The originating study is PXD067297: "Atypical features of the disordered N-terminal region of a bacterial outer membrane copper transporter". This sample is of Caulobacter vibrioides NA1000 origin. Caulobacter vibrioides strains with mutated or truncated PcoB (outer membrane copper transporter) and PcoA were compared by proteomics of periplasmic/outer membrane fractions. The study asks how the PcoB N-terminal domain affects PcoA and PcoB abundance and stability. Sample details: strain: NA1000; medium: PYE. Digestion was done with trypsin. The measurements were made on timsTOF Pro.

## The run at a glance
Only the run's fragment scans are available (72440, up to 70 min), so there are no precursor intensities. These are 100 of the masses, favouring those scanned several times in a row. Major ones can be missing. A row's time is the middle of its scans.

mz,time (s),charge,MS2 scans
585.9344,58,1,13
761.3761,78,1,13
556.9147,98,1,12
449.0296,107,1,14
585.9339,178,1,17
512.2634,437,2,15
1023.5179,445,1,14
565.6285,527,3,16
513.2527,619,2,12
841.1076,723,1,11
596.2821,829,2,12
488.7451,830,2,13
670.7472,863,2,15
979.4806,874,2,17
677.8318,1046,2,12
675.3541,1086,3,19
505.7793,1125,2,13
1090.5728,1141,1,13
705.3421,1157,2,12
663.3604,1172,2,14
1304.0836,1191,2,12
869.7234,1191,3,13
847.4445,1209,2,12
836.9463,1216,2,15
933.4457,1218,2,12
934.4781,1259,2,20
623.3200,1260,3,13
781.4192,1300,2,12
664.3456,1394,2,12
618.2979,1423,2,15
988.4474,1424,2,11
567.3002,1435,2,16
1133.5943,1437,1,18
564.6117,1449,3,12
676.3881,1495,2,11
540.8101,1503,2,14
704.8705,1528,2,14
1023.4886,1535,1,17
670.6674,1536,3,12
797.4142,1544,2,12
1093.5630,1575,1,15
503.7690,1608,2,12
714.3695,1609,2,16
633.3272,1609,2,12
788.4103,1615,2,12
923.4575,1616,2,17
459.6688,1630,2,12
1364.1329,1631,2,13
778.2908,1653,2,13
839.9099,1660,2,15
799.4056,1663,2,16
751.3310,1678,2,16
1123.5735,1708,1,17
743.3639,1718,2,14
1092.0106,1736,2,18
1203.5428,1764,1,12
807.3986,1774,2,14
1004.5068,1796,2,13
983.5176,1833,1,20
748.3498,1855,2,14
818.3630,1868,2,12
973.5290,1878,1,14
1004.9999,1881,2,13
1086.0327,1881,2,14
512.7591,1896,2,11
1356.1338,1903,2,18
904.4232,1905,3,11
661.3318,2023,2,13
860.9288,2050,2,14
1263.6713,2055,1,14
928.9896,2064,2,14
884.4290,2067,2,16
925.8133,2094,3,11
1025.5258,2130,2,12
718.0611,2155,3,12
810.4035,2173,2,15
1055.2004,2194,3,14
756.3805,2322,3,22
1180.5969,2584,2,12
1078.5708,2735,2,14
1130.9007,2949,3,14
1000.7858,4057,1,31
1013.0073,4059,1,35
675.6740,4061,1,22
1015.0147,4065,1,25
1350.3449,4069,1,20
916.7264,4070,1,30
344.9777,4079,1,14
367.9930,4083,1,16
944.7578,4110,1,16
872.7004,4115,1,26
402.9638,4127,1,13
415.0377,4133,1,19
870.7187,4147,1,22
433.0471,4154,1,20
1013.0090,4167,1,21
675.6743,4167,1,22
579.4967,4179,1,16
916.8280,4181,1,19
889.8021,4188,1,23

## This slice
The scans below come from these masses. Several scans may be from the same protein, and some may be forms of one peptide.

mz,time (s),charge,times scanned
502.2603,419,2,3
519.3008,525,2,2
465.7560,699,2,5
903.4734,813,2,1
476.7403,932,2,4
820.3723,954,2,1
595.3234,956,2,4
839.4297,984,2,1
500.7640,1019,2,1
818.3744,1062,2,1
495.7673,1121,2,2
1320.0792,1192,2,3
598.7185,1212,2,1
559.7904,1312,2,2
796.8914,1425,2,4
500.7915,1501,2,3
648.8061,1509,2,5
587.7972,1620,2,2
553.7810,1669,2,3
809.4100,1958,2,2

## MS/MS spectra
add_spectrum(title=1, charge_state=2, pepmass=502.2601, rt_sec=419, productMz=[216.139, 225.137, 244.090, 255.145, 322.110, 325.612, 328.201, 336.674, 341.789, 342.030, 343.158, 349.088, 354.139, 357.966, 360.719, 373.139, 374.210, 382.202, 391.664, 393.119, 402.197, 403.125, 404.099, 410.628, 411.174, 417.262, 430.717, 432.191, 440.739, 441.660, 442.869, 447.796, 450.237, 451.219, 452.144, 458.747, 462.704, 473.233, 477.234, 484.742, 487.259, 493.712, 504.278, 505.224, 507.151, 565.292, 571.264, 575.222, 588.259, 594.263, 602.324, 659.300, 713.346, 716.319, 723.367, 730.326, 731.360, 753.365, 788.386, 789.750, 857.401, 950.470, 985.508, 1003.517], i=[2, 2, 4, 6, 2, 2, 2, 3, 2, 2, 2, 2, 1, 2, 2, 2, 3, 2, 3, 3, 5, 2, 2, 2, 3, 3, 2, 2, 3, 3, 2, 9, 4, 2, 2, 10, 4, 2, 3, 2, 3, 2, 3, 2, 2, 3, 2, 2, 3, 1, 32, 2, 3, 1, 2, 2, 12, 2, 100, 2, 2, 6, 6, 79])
Peak annotations:
m/z 602.324: y6
m/z 731.360: y7 +E
m/z 788.386: y8 +G
m/z 458.747: y9^2 +K
m/z 402.197: b4
m/z 588.259: b6 +GE
m/z 659.300: b7 +A
m/z 730.326: b8 +A
m/z 328.201: y3-NH3
m/z 713.346: y7-H2O
m/z 450.237: y9-NH3^2
m/z 255.145: b3-H2O
m/z 1003.517: precursor
m/z 244.090: internal GEG
Interpretation: SKGEGEAAVR
Posterior probability: 99%

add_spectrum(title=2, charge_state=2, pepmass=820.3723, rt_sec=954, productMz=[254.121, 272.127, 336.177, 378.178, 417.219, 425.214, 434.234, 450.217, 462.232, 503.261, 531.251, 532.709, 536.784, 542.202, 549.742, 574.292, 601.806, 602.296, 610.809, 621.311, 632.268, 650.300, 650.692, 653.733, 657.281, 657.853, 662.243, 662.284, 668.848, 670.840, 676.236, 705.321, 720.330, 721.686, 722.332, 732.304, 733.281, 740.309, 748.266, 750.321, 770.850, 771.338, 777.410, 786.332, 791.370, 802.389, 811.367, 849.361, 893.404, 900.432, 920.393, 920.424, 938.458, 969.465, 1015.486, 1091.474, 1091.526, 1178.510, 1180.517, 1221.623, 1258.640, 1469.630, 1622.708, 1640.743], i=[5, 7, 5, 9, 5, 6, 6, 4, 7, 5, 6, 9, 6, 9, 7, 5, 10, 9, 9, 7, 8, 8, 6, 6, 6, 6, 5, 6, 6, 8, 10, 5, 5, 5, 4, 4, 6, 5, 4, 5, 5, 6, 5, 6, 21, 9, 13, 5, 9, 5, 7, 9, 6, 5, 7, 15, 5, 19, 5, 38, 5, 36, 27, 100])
Peak annotations:
m/z 378.178: y3 +C[Carbamidomethyl]AK
m/z 791.370: y8
m/z 1091.474: y11 +GNE
m/z 1178.510: y12 +S
m/z 1469.630: y15 +AGY
m/z 770.850: y16^2 +A
m/z 462.232: b5
m/z 720.330: b8 +SGN
m/z 849.361: b9 +E
m/z 920.424: b10 +A
m/z 632.268: y6-NH3
m/z 662.284: y13-H2O^2
m/z 531.251: b6-H2O
m/z 811.367: precursor-H2O^2
Interpretation: VAAGYSGNEAAAEAC[Carbamidomethyl]AK
Posterior probability: 99%

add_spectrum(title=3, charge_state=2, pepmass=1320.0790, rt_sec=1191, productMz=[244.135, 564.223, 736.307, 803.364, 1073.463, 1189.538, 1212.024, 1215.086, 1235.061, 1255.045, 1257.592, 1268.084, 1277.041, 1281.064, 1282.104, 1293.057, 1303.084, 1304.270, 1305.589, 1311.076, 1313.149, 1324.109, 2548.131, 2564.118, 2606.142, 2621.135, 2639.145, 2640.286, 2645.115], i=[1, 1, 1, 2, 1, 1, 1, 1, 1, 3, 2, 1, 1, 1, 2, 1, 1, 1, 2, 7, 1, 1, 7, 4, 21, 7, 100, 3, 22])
Peak annotations: -
Interpretation: unidentified

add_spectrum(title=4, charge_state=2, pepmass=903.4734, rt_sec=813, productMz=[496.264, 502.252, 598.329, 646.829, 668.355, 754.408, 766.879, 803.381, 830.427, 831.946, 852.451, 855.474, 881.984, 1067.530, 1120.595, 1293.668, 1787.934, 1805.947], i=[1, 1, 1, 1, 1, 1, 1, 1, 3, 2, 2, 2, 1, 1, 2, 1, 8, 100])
Peak annotations:
m/z 855.474: y7
m/z 1120.595: y10 +GHA
m/z 646.829: y12^2 +TA
m/z 830.427: b16^2
m/z 668.355: b7-H2O
m/z 1805.947: precursor
Interpretation: AIDTITAGHADSHQLKK
Posterior probability: 90%

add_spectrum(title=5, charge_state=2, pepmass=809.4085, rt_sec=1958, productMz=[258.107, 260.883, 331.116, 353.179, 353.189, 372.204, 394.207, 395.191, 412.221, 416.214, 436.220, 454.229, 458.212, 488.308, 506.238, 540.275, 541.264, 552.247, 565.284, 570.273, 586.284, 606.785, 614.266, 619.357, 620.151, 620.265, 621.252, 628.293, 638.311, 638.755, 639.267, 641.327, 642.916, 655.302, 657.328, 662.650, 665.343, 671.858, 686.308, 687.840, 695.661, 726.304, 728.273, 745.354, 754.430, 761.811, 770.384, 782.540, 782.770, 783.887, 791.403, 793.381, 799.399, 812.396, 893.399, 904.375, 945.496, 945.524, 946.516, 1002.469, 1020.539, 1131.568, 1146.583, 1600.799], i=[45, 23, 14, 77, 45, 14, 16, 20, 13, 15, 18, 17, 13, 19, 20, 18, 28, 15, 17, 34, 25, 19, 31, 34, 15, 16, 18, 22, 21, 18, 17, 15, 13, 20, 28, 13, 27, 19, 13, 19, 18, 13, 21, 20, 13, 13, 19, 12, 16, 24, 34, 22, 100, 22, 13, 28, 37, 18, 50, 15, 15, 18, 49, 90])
Peak annotations:
m/z 488.308: y4
m/z 619.357: y5 +M
m/z 945.496: y8 +PQT
m/z 1146.583: y10 +NS
m/z 258.107: b2 +EQ
m/z 586.284: b5 +LTN
m/z 416.214: y7-NH3^2
m/z 565.284: y10-NH3^2
m/z 671.858: y12-H2O^2
m/z 353.179: b3-H2O
m/z 454.229: b4-H2O
m/z 655.302: b6-H2O
Interpretation: EQLTNSPQTMDLIK
Posterior probability: 90%

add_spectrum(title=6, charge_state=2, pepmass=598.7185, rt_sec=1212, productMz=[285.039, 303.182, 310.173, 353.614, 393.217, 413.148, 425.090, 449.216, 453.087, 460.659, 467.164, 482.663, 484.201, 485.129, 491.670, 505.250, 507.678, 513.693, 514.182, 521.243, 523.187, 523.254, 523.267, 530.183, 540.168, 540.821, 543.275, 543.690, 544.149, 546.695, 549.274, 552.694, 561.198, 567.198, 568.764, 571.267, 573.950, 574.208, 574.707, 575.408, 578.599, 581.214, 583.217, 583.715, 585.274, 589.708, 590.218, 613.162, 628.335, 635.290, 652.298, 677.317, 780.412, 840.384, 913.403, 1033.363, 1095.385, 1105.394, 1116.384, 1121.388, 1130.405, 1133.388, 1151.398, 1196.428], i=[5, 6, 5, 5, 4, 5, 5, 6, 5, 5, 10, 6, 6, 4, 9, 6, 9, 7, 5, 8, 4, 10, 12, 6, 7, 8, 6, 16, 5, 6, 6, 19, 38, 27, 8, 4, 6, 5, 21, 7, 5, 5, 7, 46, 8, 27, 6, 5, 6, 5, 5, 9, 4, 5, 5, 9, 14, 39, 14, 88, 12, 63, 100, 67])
Peak annotations: -
Interpretation: unidentified

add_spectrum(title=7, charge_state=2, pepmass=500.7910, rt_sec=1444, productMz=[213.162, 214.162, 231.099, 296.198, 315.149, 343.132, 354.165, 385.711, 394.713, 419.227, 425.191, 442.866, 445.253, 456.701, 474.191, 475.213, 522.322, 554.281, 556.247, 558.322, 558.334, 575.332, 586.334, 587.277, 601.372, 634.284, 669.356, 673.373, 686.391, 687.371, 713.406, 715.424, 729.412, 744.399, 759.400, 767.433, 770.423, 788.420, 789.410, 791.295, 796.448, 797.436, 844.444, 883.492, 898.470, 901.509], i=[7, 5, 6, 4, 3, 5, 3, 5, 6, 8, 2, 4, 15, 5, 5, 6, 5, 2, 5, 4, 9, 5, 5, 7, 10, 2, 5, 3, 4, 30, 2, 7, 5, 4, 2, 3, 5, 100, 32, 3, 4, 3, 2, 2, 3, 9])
Peak annotations:
m/z 445.253: y4
m/z 558.334: y5 +L
m/z 687.371: y6 +E
m/z 788.420: y7 +T
m/z 394.713: y7^2
m/z 901.509: y8 +L
m/z 213.162: b2 +VL
m/z 669.356: y6-H2O
m/z 770.423: y7-H2O
m/z 385.711: y7-H2O^2
m/z 883.492: y8-H2O
m/z 296.198: b3-H2O
m/z 231.099: internal TE
Interpretation: VLTELNGVR
Posterior probability: 99%

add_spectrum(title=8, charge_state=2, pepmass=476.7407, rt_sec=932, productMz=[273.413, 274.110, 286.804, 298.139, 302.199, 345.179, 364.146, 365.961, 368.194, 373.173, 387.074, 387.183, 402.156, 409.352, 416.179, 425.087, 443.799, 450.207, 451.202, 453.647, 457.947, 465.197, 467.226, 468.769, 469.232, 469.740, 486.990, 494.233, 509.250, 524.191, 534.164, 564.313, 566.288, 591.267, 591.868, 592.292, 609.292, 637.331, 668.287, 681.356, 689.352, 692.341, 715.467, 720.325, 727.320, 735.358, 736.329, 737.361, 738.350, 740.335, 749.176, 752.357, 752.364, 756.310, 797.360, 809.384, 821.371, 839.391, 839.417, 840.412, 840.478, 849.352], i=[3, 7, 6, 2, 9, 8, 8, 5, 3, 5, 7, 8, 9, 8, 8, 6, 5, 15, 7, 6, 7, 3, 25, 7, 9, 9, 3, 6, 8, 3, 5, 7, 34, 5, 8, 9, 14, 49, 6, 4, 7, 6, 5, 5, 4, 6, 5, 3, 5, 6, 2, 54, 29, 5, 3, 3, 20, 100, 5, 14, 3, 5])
Peak annotations:
m/z 467.226: y3 +YER
m/z 566.288: y4 +V
m/z 637.331: y5 +A
m/z 752.357: y6 +D
m/z 839.391: y7 +S
m/z 387.183: b4
m/z 821.371: y7-H2O
m/z 298.139: b3-H2O
m/z 373.173: internal SDAV
Interpretation: ISDAVYER
Posterior probability: 99%

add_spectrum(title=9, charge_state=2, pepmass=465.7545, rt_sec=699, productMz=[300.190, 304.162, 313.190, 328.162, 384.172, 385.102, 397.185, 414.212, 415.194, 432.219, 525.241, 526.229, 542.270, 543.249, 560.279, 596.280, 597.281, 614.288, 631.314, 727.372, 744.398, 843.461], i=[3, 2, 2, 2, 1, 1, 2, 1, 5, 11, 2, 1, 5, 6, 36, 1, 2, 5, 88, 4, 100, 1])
Peak annotations:
m/z 304.162: y2 +ER
m/z 432.219: y3 +Q
m/z 560.279: y4 +Q
m/z 631.314: y5 +A
m/z 744.398: y6 +L
m/z 843.461: y7 +V
m/z 300.190: b3 +SVL
m/z 414.212: y3-H2O
m/z 415.194: y3-NH3
m/z 542.270: y4-H2O
m/z 543.249: y4-NH3
m/z 614.288: y5-NH3
m/z 727.372: y6-NH3
m/z 328.162: internal AQQ
Interpretation: SVLAQQER
Posterior probability: 99%

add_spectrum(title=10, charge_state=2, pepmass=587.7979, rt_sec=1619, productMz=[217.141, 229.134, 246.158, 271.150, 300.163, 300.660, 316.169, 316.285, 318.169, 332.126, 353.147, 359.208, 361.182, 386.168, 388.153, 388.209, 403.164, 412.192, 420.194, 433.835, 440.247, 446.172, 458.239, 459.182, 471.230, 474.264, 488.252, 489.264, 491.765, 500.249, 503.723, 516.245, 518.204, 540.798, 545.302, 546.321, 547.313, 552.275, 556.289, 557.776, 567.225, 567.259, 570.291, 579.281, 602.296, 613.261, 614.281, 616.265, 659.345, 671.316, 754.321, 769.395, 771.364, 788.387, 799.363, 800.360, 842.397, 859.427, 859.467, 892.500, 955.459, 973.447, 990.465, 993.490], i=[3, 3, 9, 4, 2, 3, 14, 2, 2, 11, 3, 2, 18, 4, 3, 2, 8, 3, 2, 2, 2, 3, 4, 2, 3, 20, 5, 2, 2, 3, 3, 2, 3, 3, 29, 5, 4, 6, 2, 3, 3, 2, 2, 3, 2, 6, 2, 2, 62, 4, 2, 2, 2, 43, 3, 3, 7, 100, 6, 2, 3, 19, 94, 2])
Peak annotations:
m/z 246.158: y2 +AR
m/z 361.182: y3 +D
m/z 474.264: y4 +L
m/z 545.302: y5 +A
m/z 659.345: y6 +N
m/z 788.387: y7 +E
m/z 859.427: y8 +A
m/z 990.465: y9 +M
m/z 552.275: y10^2 +L
m/z 316.169: b3 +ALM
m/z 516.245: b5 +AE
m/z 771.364: y7-NH3
m/z 842.397: y8-NH3
m/z 973.447: y9-NH3
m/z 613.261: b6-NH3
m/z 488.252: a5
m/z 579.281: precursor-NH3^2
m/z 332.126: internal MAE
m/z 386.168: internal AENA
m/z 446.172: internal MAEN
Interpretation: ALMAENALDAR
Posterior probability: 99%

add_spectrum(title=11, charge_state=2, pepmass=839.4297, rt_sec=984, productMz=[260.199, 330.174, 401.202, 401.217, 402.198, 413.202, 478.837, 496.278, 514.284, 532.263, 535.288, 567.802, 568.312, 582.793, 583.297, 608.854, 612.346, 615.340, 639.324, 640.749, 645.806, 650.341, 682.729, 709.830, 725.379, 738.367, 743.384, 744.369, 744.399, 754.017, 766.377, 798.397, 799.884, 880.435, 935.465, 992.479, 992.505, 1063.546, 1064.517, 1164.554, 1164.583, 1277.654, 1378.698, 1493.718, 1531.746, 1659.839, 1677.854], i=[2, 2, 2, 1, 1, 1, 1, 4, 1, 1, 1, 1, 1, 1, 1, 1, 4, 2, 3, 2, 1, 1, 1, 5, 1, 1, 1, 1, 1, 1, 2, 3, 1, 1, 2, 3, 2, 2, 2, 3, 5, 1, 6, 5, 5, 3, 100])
Peak annotations:
m/z 260.199: y2 +LK
m/z 612.346: y5 +SHQ
m/z 798.397: y7 +AD
m/z 935.465: y8 +H
m/z 992.479: y9 +G
m/z 1063.546: y10 +A
m/z 532.263: y10^2
m/z 1164.583: y11 +T
m/z 582.793: y11^2
m/z 1277.654: y12 +I
m/z 639.324: y12^2
m/z 1378.698: y13 +T
m/z 1493.718: y14 +D
m/z 401.202: b4
m/z 514.284: b5 +I
m/z 615.340: b6 +T
m/z 743.384: b8 +AG
m/z 880.435: b9 +H
m/z 645.806: b13^2
m/z 709.830: b14^2 +Q
m/z 1531.746: b15 +L
m/z 766.377: b15^2
m/z 738.367: y14-H2O^2
m/z 496.278: b5-H2O
m/z 725.379: b8-H2O
m/z 1677.854: precursor
m/z 583.297: y11^2 iso1
Interpretation: AIDTITAGHADSHQLK
Posterior probability: 99%

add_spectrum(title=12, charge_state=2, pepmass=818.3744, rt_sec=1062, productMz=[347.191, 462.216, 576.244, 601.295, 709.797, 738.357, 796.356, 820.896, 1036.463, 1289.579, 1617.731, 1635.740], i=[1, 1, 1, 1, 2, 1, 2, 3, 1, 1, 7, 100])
Peak annotations:
m/z 347.191: y3 +EAK
m/z 462.216: y4 +D
m/z 601.295: b5
m/z 738.357: b6 +H
m/z 1289.579: b11
m/z 709.797: b12^2 +E
m/z 1635.740: precursor
Interpretation: TLDRDHFMSADEAK
Posterior probability: 90%

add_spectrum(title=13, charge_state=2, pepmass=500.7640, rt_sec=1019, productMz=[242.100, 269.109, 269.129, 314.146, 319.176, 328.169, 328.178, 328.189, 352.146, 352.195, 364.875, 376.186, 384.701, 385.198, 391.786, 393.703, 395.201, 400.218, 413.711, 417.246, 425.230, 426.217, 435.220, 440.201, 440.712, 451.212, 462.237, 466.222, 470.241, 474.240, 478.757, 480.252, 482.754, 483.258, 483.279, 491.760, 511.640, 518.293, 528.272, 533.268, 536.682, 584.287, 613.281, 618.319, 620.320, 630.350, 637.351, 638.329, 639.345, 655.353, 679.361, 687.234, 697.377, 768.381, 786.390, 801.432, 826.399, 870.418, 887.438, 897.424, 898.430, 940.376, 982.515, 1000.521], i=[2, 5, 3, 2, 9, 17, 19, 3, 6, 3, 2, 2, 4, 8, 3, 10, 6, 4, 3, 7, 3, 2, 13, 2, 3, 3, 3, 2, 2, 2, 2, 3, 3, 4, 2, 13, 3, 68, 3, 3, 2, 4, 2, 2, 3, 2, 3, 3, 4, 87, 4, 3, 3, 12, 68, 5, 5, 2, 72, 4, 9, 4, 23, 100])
Peak annotations:
m/z 417.246: y3 +LER
m/z 518.293: y4 +T
m/z 655.353: y5 +H
m/z 328.178: y5^2
m/z 786.390: y6 +M
m/z 393.703: y6^2
m/z 887.438: y7 +T
m/z 584.287: b5
m/z 697.377: b6 +L
m/z 826.399: b7 +E
m/z 413.711: b7^2
m/z 400.218: y3-NH3
m/z 637.351: y5-H2O
m/z 638.329: y5-NH3
m/z 319.176: y5-H2O^2
m/z 768.381: y6-H2O
m/z 384.701: y6-H2O^2
m/z 870.418: y7-NH3
m/z 435.220: y7-H2O^2
m/z 328.169: b3-H2O
m/z 679.361: b6-H2O
m/z 491.760: precursor-H2O^2
m/z 1000.521: precursor
m/z 269.109: internal MH
m/z 352.195: internal HTL
Interpretation: LTMHTLER
Posterior probability: 99%

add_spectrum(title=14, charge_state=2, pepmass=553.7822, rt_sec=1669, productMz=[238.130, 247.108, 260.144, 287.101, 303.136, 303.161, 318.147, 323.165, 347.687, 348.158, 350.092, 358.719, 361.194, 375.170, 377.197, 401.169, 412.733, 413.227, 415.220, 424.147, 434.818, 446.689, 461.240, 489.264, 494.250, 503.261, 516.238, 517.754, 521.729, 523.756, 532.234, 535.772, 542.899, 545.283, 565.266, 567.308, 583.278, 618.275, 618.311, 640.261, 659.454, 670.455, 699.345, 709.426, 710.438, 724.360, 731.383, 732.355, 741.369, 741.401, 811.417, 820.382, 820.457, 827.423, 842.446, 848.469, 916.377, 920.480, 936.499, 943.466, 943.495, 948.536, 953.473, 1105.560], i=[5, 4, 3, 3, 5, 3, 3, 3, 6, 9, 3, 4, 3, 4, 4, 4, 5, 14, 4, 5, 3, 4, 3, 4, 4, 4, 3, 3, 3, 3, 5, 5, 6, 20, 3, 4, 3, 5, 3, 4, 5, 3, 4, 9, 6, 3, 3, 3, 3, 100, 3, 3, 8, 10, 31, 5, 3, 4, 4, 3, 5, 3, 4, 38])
Peak annotations:
m/z 545.283: y4
m/z 741.401: y6 +PV
m/z 842.446: y7 +T
m/z 943.495: y8 +T
m/z 412.733: y7-H2O^2
m/z 247.108: b2-H2O
m/z 348.158: b3-H2O
Interpretation: YTTPVWSPR
Posterior probability: 98%

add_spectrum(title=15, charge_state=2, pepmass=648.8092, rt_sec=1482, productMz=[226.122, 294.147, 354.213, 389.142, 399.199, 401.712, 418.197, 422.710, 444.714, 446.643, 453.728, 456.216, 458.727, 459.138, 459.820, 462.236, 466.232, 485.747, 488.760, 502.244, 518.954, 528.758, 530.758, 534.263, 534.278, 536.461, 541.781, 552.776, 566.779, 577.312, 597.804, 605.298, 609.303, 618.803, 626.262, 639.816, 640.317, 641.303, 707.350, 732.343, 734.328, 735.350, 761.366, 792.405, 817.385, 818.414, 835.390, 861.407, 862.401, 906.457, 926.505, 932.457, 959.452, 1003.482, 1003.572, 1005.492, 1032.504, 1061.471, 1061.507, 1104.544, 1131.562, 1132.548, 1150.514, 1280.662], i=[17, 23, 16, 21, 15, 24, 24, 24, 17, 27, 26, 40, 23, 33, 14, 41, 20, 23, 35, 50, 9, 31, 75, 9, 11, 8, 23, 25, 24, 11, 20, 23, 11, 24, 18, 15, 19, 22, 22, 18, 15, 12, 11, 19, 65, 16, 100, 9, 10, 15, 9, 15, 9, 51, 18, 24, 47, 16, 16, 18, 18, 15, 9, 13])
Peak annotations:
m/z 294.147: y3 +GAF
m/z 462.236: y5 +PA
m/z 534.263: b5
m/z 605.298: b6 +A
m/z 835.390: b8 +ET
m/z 418.197: b8^2
m/z 932.457: b9 +P
m/z 1003.482: b10 +A
m/z 502.244: b10^2
m/z 530.758: b11^2 +G
m/z 1131.562: b12 +A
m/z 1150.514: y12-H2O
m/z 226.122: b3-NH3
m/z 817.385: b8-H2O
m/z 639.816: precursor-H2O^2
m/z 640.317: precursor-H2O^2 iso1
Interpretation: KGGQYAETPAGAF
Posterior probability: 98%

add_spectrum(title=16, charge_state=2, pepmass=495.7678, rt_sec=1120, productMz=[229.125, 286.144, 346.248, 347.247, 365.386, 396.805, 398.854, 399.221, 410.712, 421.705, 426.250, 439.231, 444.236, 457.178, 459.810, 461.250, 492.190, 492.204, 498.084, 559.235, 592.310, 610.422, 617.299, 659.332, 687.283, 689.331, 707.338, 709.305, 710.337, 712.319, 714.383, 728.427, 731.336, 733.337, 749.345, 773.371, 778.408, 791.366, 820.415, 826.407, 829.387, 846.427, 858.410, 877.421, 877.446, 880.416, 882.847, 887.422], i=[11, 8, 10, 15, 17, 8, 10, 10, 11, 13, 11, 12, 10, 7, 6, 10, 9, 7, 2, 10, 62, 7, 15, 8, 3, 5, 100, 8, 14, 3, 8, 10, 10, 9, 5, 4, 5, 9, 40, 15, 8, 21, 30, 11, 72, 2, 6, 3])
Peak annotations:
m/z 346.248: y3 +KAK
m/z 592.310: y5 +MD
m/z 707.338: y6 +D
m/z 820.415: y7 +I
m/z 410.712: y7^2
m/z 877.446: y8 +G
m/z 439.231: y8^2
m/z 399.221: b4
m/z 773.371: b7 +MDK
m/z 689.331: y6-H2O
m/z 826.407: b8-H2O
Interpretation: LGIDMDKAK
Posterior probability: 99%

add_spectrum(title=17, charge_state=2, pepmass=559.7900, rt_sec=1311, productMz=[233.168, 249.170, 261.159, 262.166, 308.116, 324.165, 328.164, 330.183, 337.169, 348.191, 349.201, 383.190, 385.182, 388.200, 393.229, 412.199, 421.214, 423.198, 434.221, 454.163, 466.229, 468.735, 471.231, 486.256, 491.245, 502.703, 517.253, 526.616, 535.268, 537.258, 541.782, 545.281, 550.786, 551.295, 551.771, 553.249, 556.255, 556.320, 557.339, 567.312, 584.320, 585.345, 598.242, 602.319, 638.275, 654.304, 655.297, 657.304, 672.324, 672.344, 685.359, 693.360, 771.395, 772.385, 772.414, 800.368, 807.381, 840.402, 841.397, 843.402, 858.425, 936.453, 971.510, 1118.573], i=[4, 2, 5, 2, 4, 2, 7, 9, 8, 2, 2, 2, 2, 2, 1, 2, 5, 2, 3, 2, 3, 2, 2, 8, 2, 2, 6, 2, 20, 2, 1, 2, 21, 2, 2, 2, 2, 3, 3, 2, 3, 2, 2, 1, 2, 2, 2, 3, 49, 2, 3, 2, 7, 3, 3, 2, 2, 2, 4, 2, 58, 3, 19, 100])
Peak annotations:
m/z 434.221: y4
m/z 535.268: y5 +T
m/z 672.324: y6 +H
m/z 771.395: y7 +V
m/z 858.425: y8 +S
m/z 971.510: y9 +L
m/z 486.256: y9^2
m/z 261.159: b2 +FL
m/z 348.191: b3 +S
m/z 584.320: b5 +VH
m/z 685.359: b6 +T
m/z 517.253: y5-H2O
m/z 654.304: y6-H2O
m/z 655.297: y6-NH3
m/z 840.402: y8-H2O
m/z 841.397: y8-NH3
m/z 330.183: b3-H2O
m/z 233.168: a2
m/z 550.786: precursor-H2O^2
m/z 1118.573: precursor
m/z 324.165: internal SVH
Interpretation: FLSVHTMGAR
Posterior probability: 99%

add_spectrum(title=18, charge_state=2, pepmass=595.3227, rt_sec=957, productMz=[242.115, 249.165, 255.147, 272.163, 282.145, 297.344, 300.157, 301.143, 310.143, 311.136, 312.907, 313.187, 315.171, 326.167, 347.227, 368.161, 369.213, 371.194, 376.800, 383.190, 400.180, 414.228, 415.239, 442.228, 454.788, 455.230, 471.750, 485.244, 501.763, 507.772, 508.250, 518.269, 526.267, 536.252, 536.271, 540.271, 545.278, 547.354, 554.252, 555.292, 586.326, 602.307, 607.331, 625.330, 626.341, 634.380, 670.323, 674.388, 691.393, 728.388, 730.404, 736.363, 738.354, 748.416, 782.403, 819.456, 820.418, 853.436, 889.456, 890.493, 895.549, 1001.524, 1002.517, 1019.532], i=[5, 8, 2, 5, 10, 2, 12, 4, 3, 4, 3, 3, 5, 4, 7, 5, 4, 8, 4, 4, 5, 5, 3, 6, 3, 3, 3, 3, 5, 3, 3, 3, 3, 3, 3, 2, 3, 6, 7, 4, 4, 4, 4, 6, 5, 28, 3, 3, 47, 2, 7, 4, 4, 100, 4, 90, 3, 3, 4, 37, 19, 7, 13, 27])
Peak annotations:
m/z 347.227: y3 +VTK
m/z 547.354: y5 +VT
m/z 634.380: y6 +S
m/z 691.393: y7 +G
m/z 748.416: y8 +G
m/z 819.456: y9 +A
m/z 890.493: y10 +A
m/z 1019.532: y11 +E
m/z 300.157: b3 +AVE
m/z 371.194: b4 +A
m/z 442.228: b5 +A
m/z 730.404: y8-H2O
m/z 1001.524: y11-H2O
m/z 1002.517: y11-NH3
m/z 501.763: y11-NH3^2
m/z 282.145: b3-H2O
m/z 272.163: a3
m/z 586.326: precursor-H2O^2
Interpretation: AVEAAGGSVTVTK
Posterior probability: 99%

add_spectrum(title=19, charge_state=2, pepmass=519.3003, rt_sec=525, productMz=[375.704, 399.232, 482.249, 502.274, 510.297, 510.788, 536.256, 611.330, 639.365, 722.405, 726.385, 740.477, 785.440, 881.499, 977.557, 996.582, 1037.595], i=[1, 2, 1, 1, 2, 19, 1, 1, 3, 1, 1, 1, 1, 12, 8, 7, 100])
Peak annotations:
m/z 639.365: y5
m/z 399.232: b3 +LRE
m/z 375.704: y6-H2O^2
m/z 510.297: precursor-H2O^2
m/z 510.788: precursor-NH3^2
m/z 1037.595: precursor
Interpretation: LREPNRPR
Posterior probability: 60%

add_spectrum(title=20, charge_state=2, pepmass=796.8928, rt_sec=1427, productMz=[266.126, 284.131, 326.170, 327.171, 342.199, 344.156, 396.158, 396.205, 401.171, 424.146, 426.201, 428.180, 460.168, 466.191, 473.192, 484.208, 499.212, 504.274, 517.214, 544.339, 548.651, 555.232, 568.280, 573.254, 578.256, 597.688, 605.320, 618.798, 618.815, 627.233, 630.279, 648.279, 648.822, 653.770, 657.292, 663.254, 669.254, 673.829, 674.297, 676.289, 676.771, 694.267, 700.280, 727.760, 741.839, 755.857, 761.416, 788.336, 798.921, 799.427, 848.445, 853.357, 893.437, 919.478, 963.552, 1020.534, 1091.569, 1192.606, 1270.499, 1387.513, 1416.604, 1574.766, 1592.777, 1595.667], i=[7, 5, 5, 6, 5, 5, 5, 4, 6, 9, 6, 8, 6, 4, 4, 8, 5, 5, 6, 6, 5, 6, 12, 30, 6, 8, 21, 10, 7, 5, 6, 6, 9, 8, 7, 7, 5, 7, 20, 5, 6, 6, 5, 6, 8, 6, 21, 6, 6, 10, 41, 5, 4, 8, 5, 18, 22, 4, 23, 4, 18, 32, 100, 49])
Peak annotations:
m/z 504.274: y4
m/z 605.320: y5 +T
m/z 761.416: y7 +GV
m/z 848.445: y8 +S
m/z 919.478: y9 +A
m/z 1020.534: y10 +T
m/z 1091.569: y11 +A
m/z 1192.606: y12 +T
m/z 401.171: b4
m/z 573.254: b6 +TA
m/z 674.297: b7 +T
m/z 673.829: y14-H2O^2
m/z 484.208: b5-H2O
m/z 555.232: b6-H2O
m/z 1592.777: precursor
Interpretation: IDGDTATASGVTTLDR
Posterior probability: 99%

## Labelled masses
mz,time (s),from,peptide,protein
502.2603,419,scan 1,SKGEGEAAVR,NADH-ubiquinone oxidoreductase subunit (A0A0H3CCA7)
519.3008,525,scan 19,LREPNRPR (uncertain),"Amino acid transporter (A0A0H3C3Q5), if the peptide is right"
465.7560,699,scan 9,SVLAQQER,Amino acid transporter (A0A0H3C3Q5)
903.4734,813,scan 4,AIDTITAGHADSHQLKK,Amino acid transporter (A0A0H3C3Q5)
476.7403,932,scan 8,ISDAVYER,tolB
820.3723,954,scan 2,VAAGYSGNEAAAEAC[Carbamidomethyl]AK,Acetoacetyl-CoA reductase (A0A0H3C629)
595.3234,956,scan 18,AVEAAGGSVTVTK,rplO
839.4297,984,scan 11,AIDTITAGHADSHQLK,Amino acid transporter (A0A0H3C3Q5)
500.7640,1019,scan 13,LTMHTLER,ADP-heptose--LPS heptosyltransferase (A0A0H3C7B3)
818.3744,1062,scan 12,TLDRDHFMSADEAK,clpP
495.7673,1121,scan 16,LGIDMDKAK,Outer membrane protein (A0A0H3C8M2)
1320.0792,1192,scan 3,unlabelled,-
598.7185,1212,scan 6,unlabelled,-
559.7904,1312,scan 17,FLSVHTMGAR,NADH-ubiquinone oxidoreductase subunit (A0A0H3CCA7)
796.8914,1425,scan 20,IDGDTATASGVTTLDR,YceI/cytochrome b561 periplasmic protein (A0A0H3CF39)
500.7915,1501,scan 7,VLTELNGVR,Uncharacterized protein (A0A0H3C339)
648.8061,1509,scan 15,KGGQYAETPAGAF,NADH-ubiquinone oxidoreductase subunit (A0A0H3CCA7)
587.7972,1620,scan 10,ALMAENALDAR,Outer membrane protein (A0A0H3C8M2)
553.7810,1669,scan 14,YTTPVWSPR,tolB
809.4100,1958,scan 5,EQLTNSPQTMDLIK,Uncharacterized protein (A0A0H3C339)

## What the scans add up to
- Scans 1, 15 and 17: 3 peptides of NADH-ubiquinone oxidoreductase subunit (CCNA_03718, A0A0H3CCA7). These scans cover residues 89-98, 131-140 and 307-319 of its 319 residues.
- Scans 4, 9 and 11: 3 peptides of Amino acid transporter (CCNA_00435, A0A0H3C3Q5). These scans cover residues 16-32 and 475-482 of its 483 residues. Scan 19 may belong here too.
- Scans 5 and 7: 2 peptides of Uncharacterized protein (CCNA_00236, A0A0H3C339). These scans cover residues 334-342 and 545-558 of its 565 residues.
- Scans 8 and 14: 2 peptides of Tol-Pal system protein TolB (tolB, Q9A3H4). These scans cover residues 148-155 and 335-343 of its 432 residues.
- Scans 10 and 16: 2 peptides of Outer membrane protein (CCNA_01956, A0A0H3C8M2). These scans cover residues 159-169 and 178-186 of its 246 residues.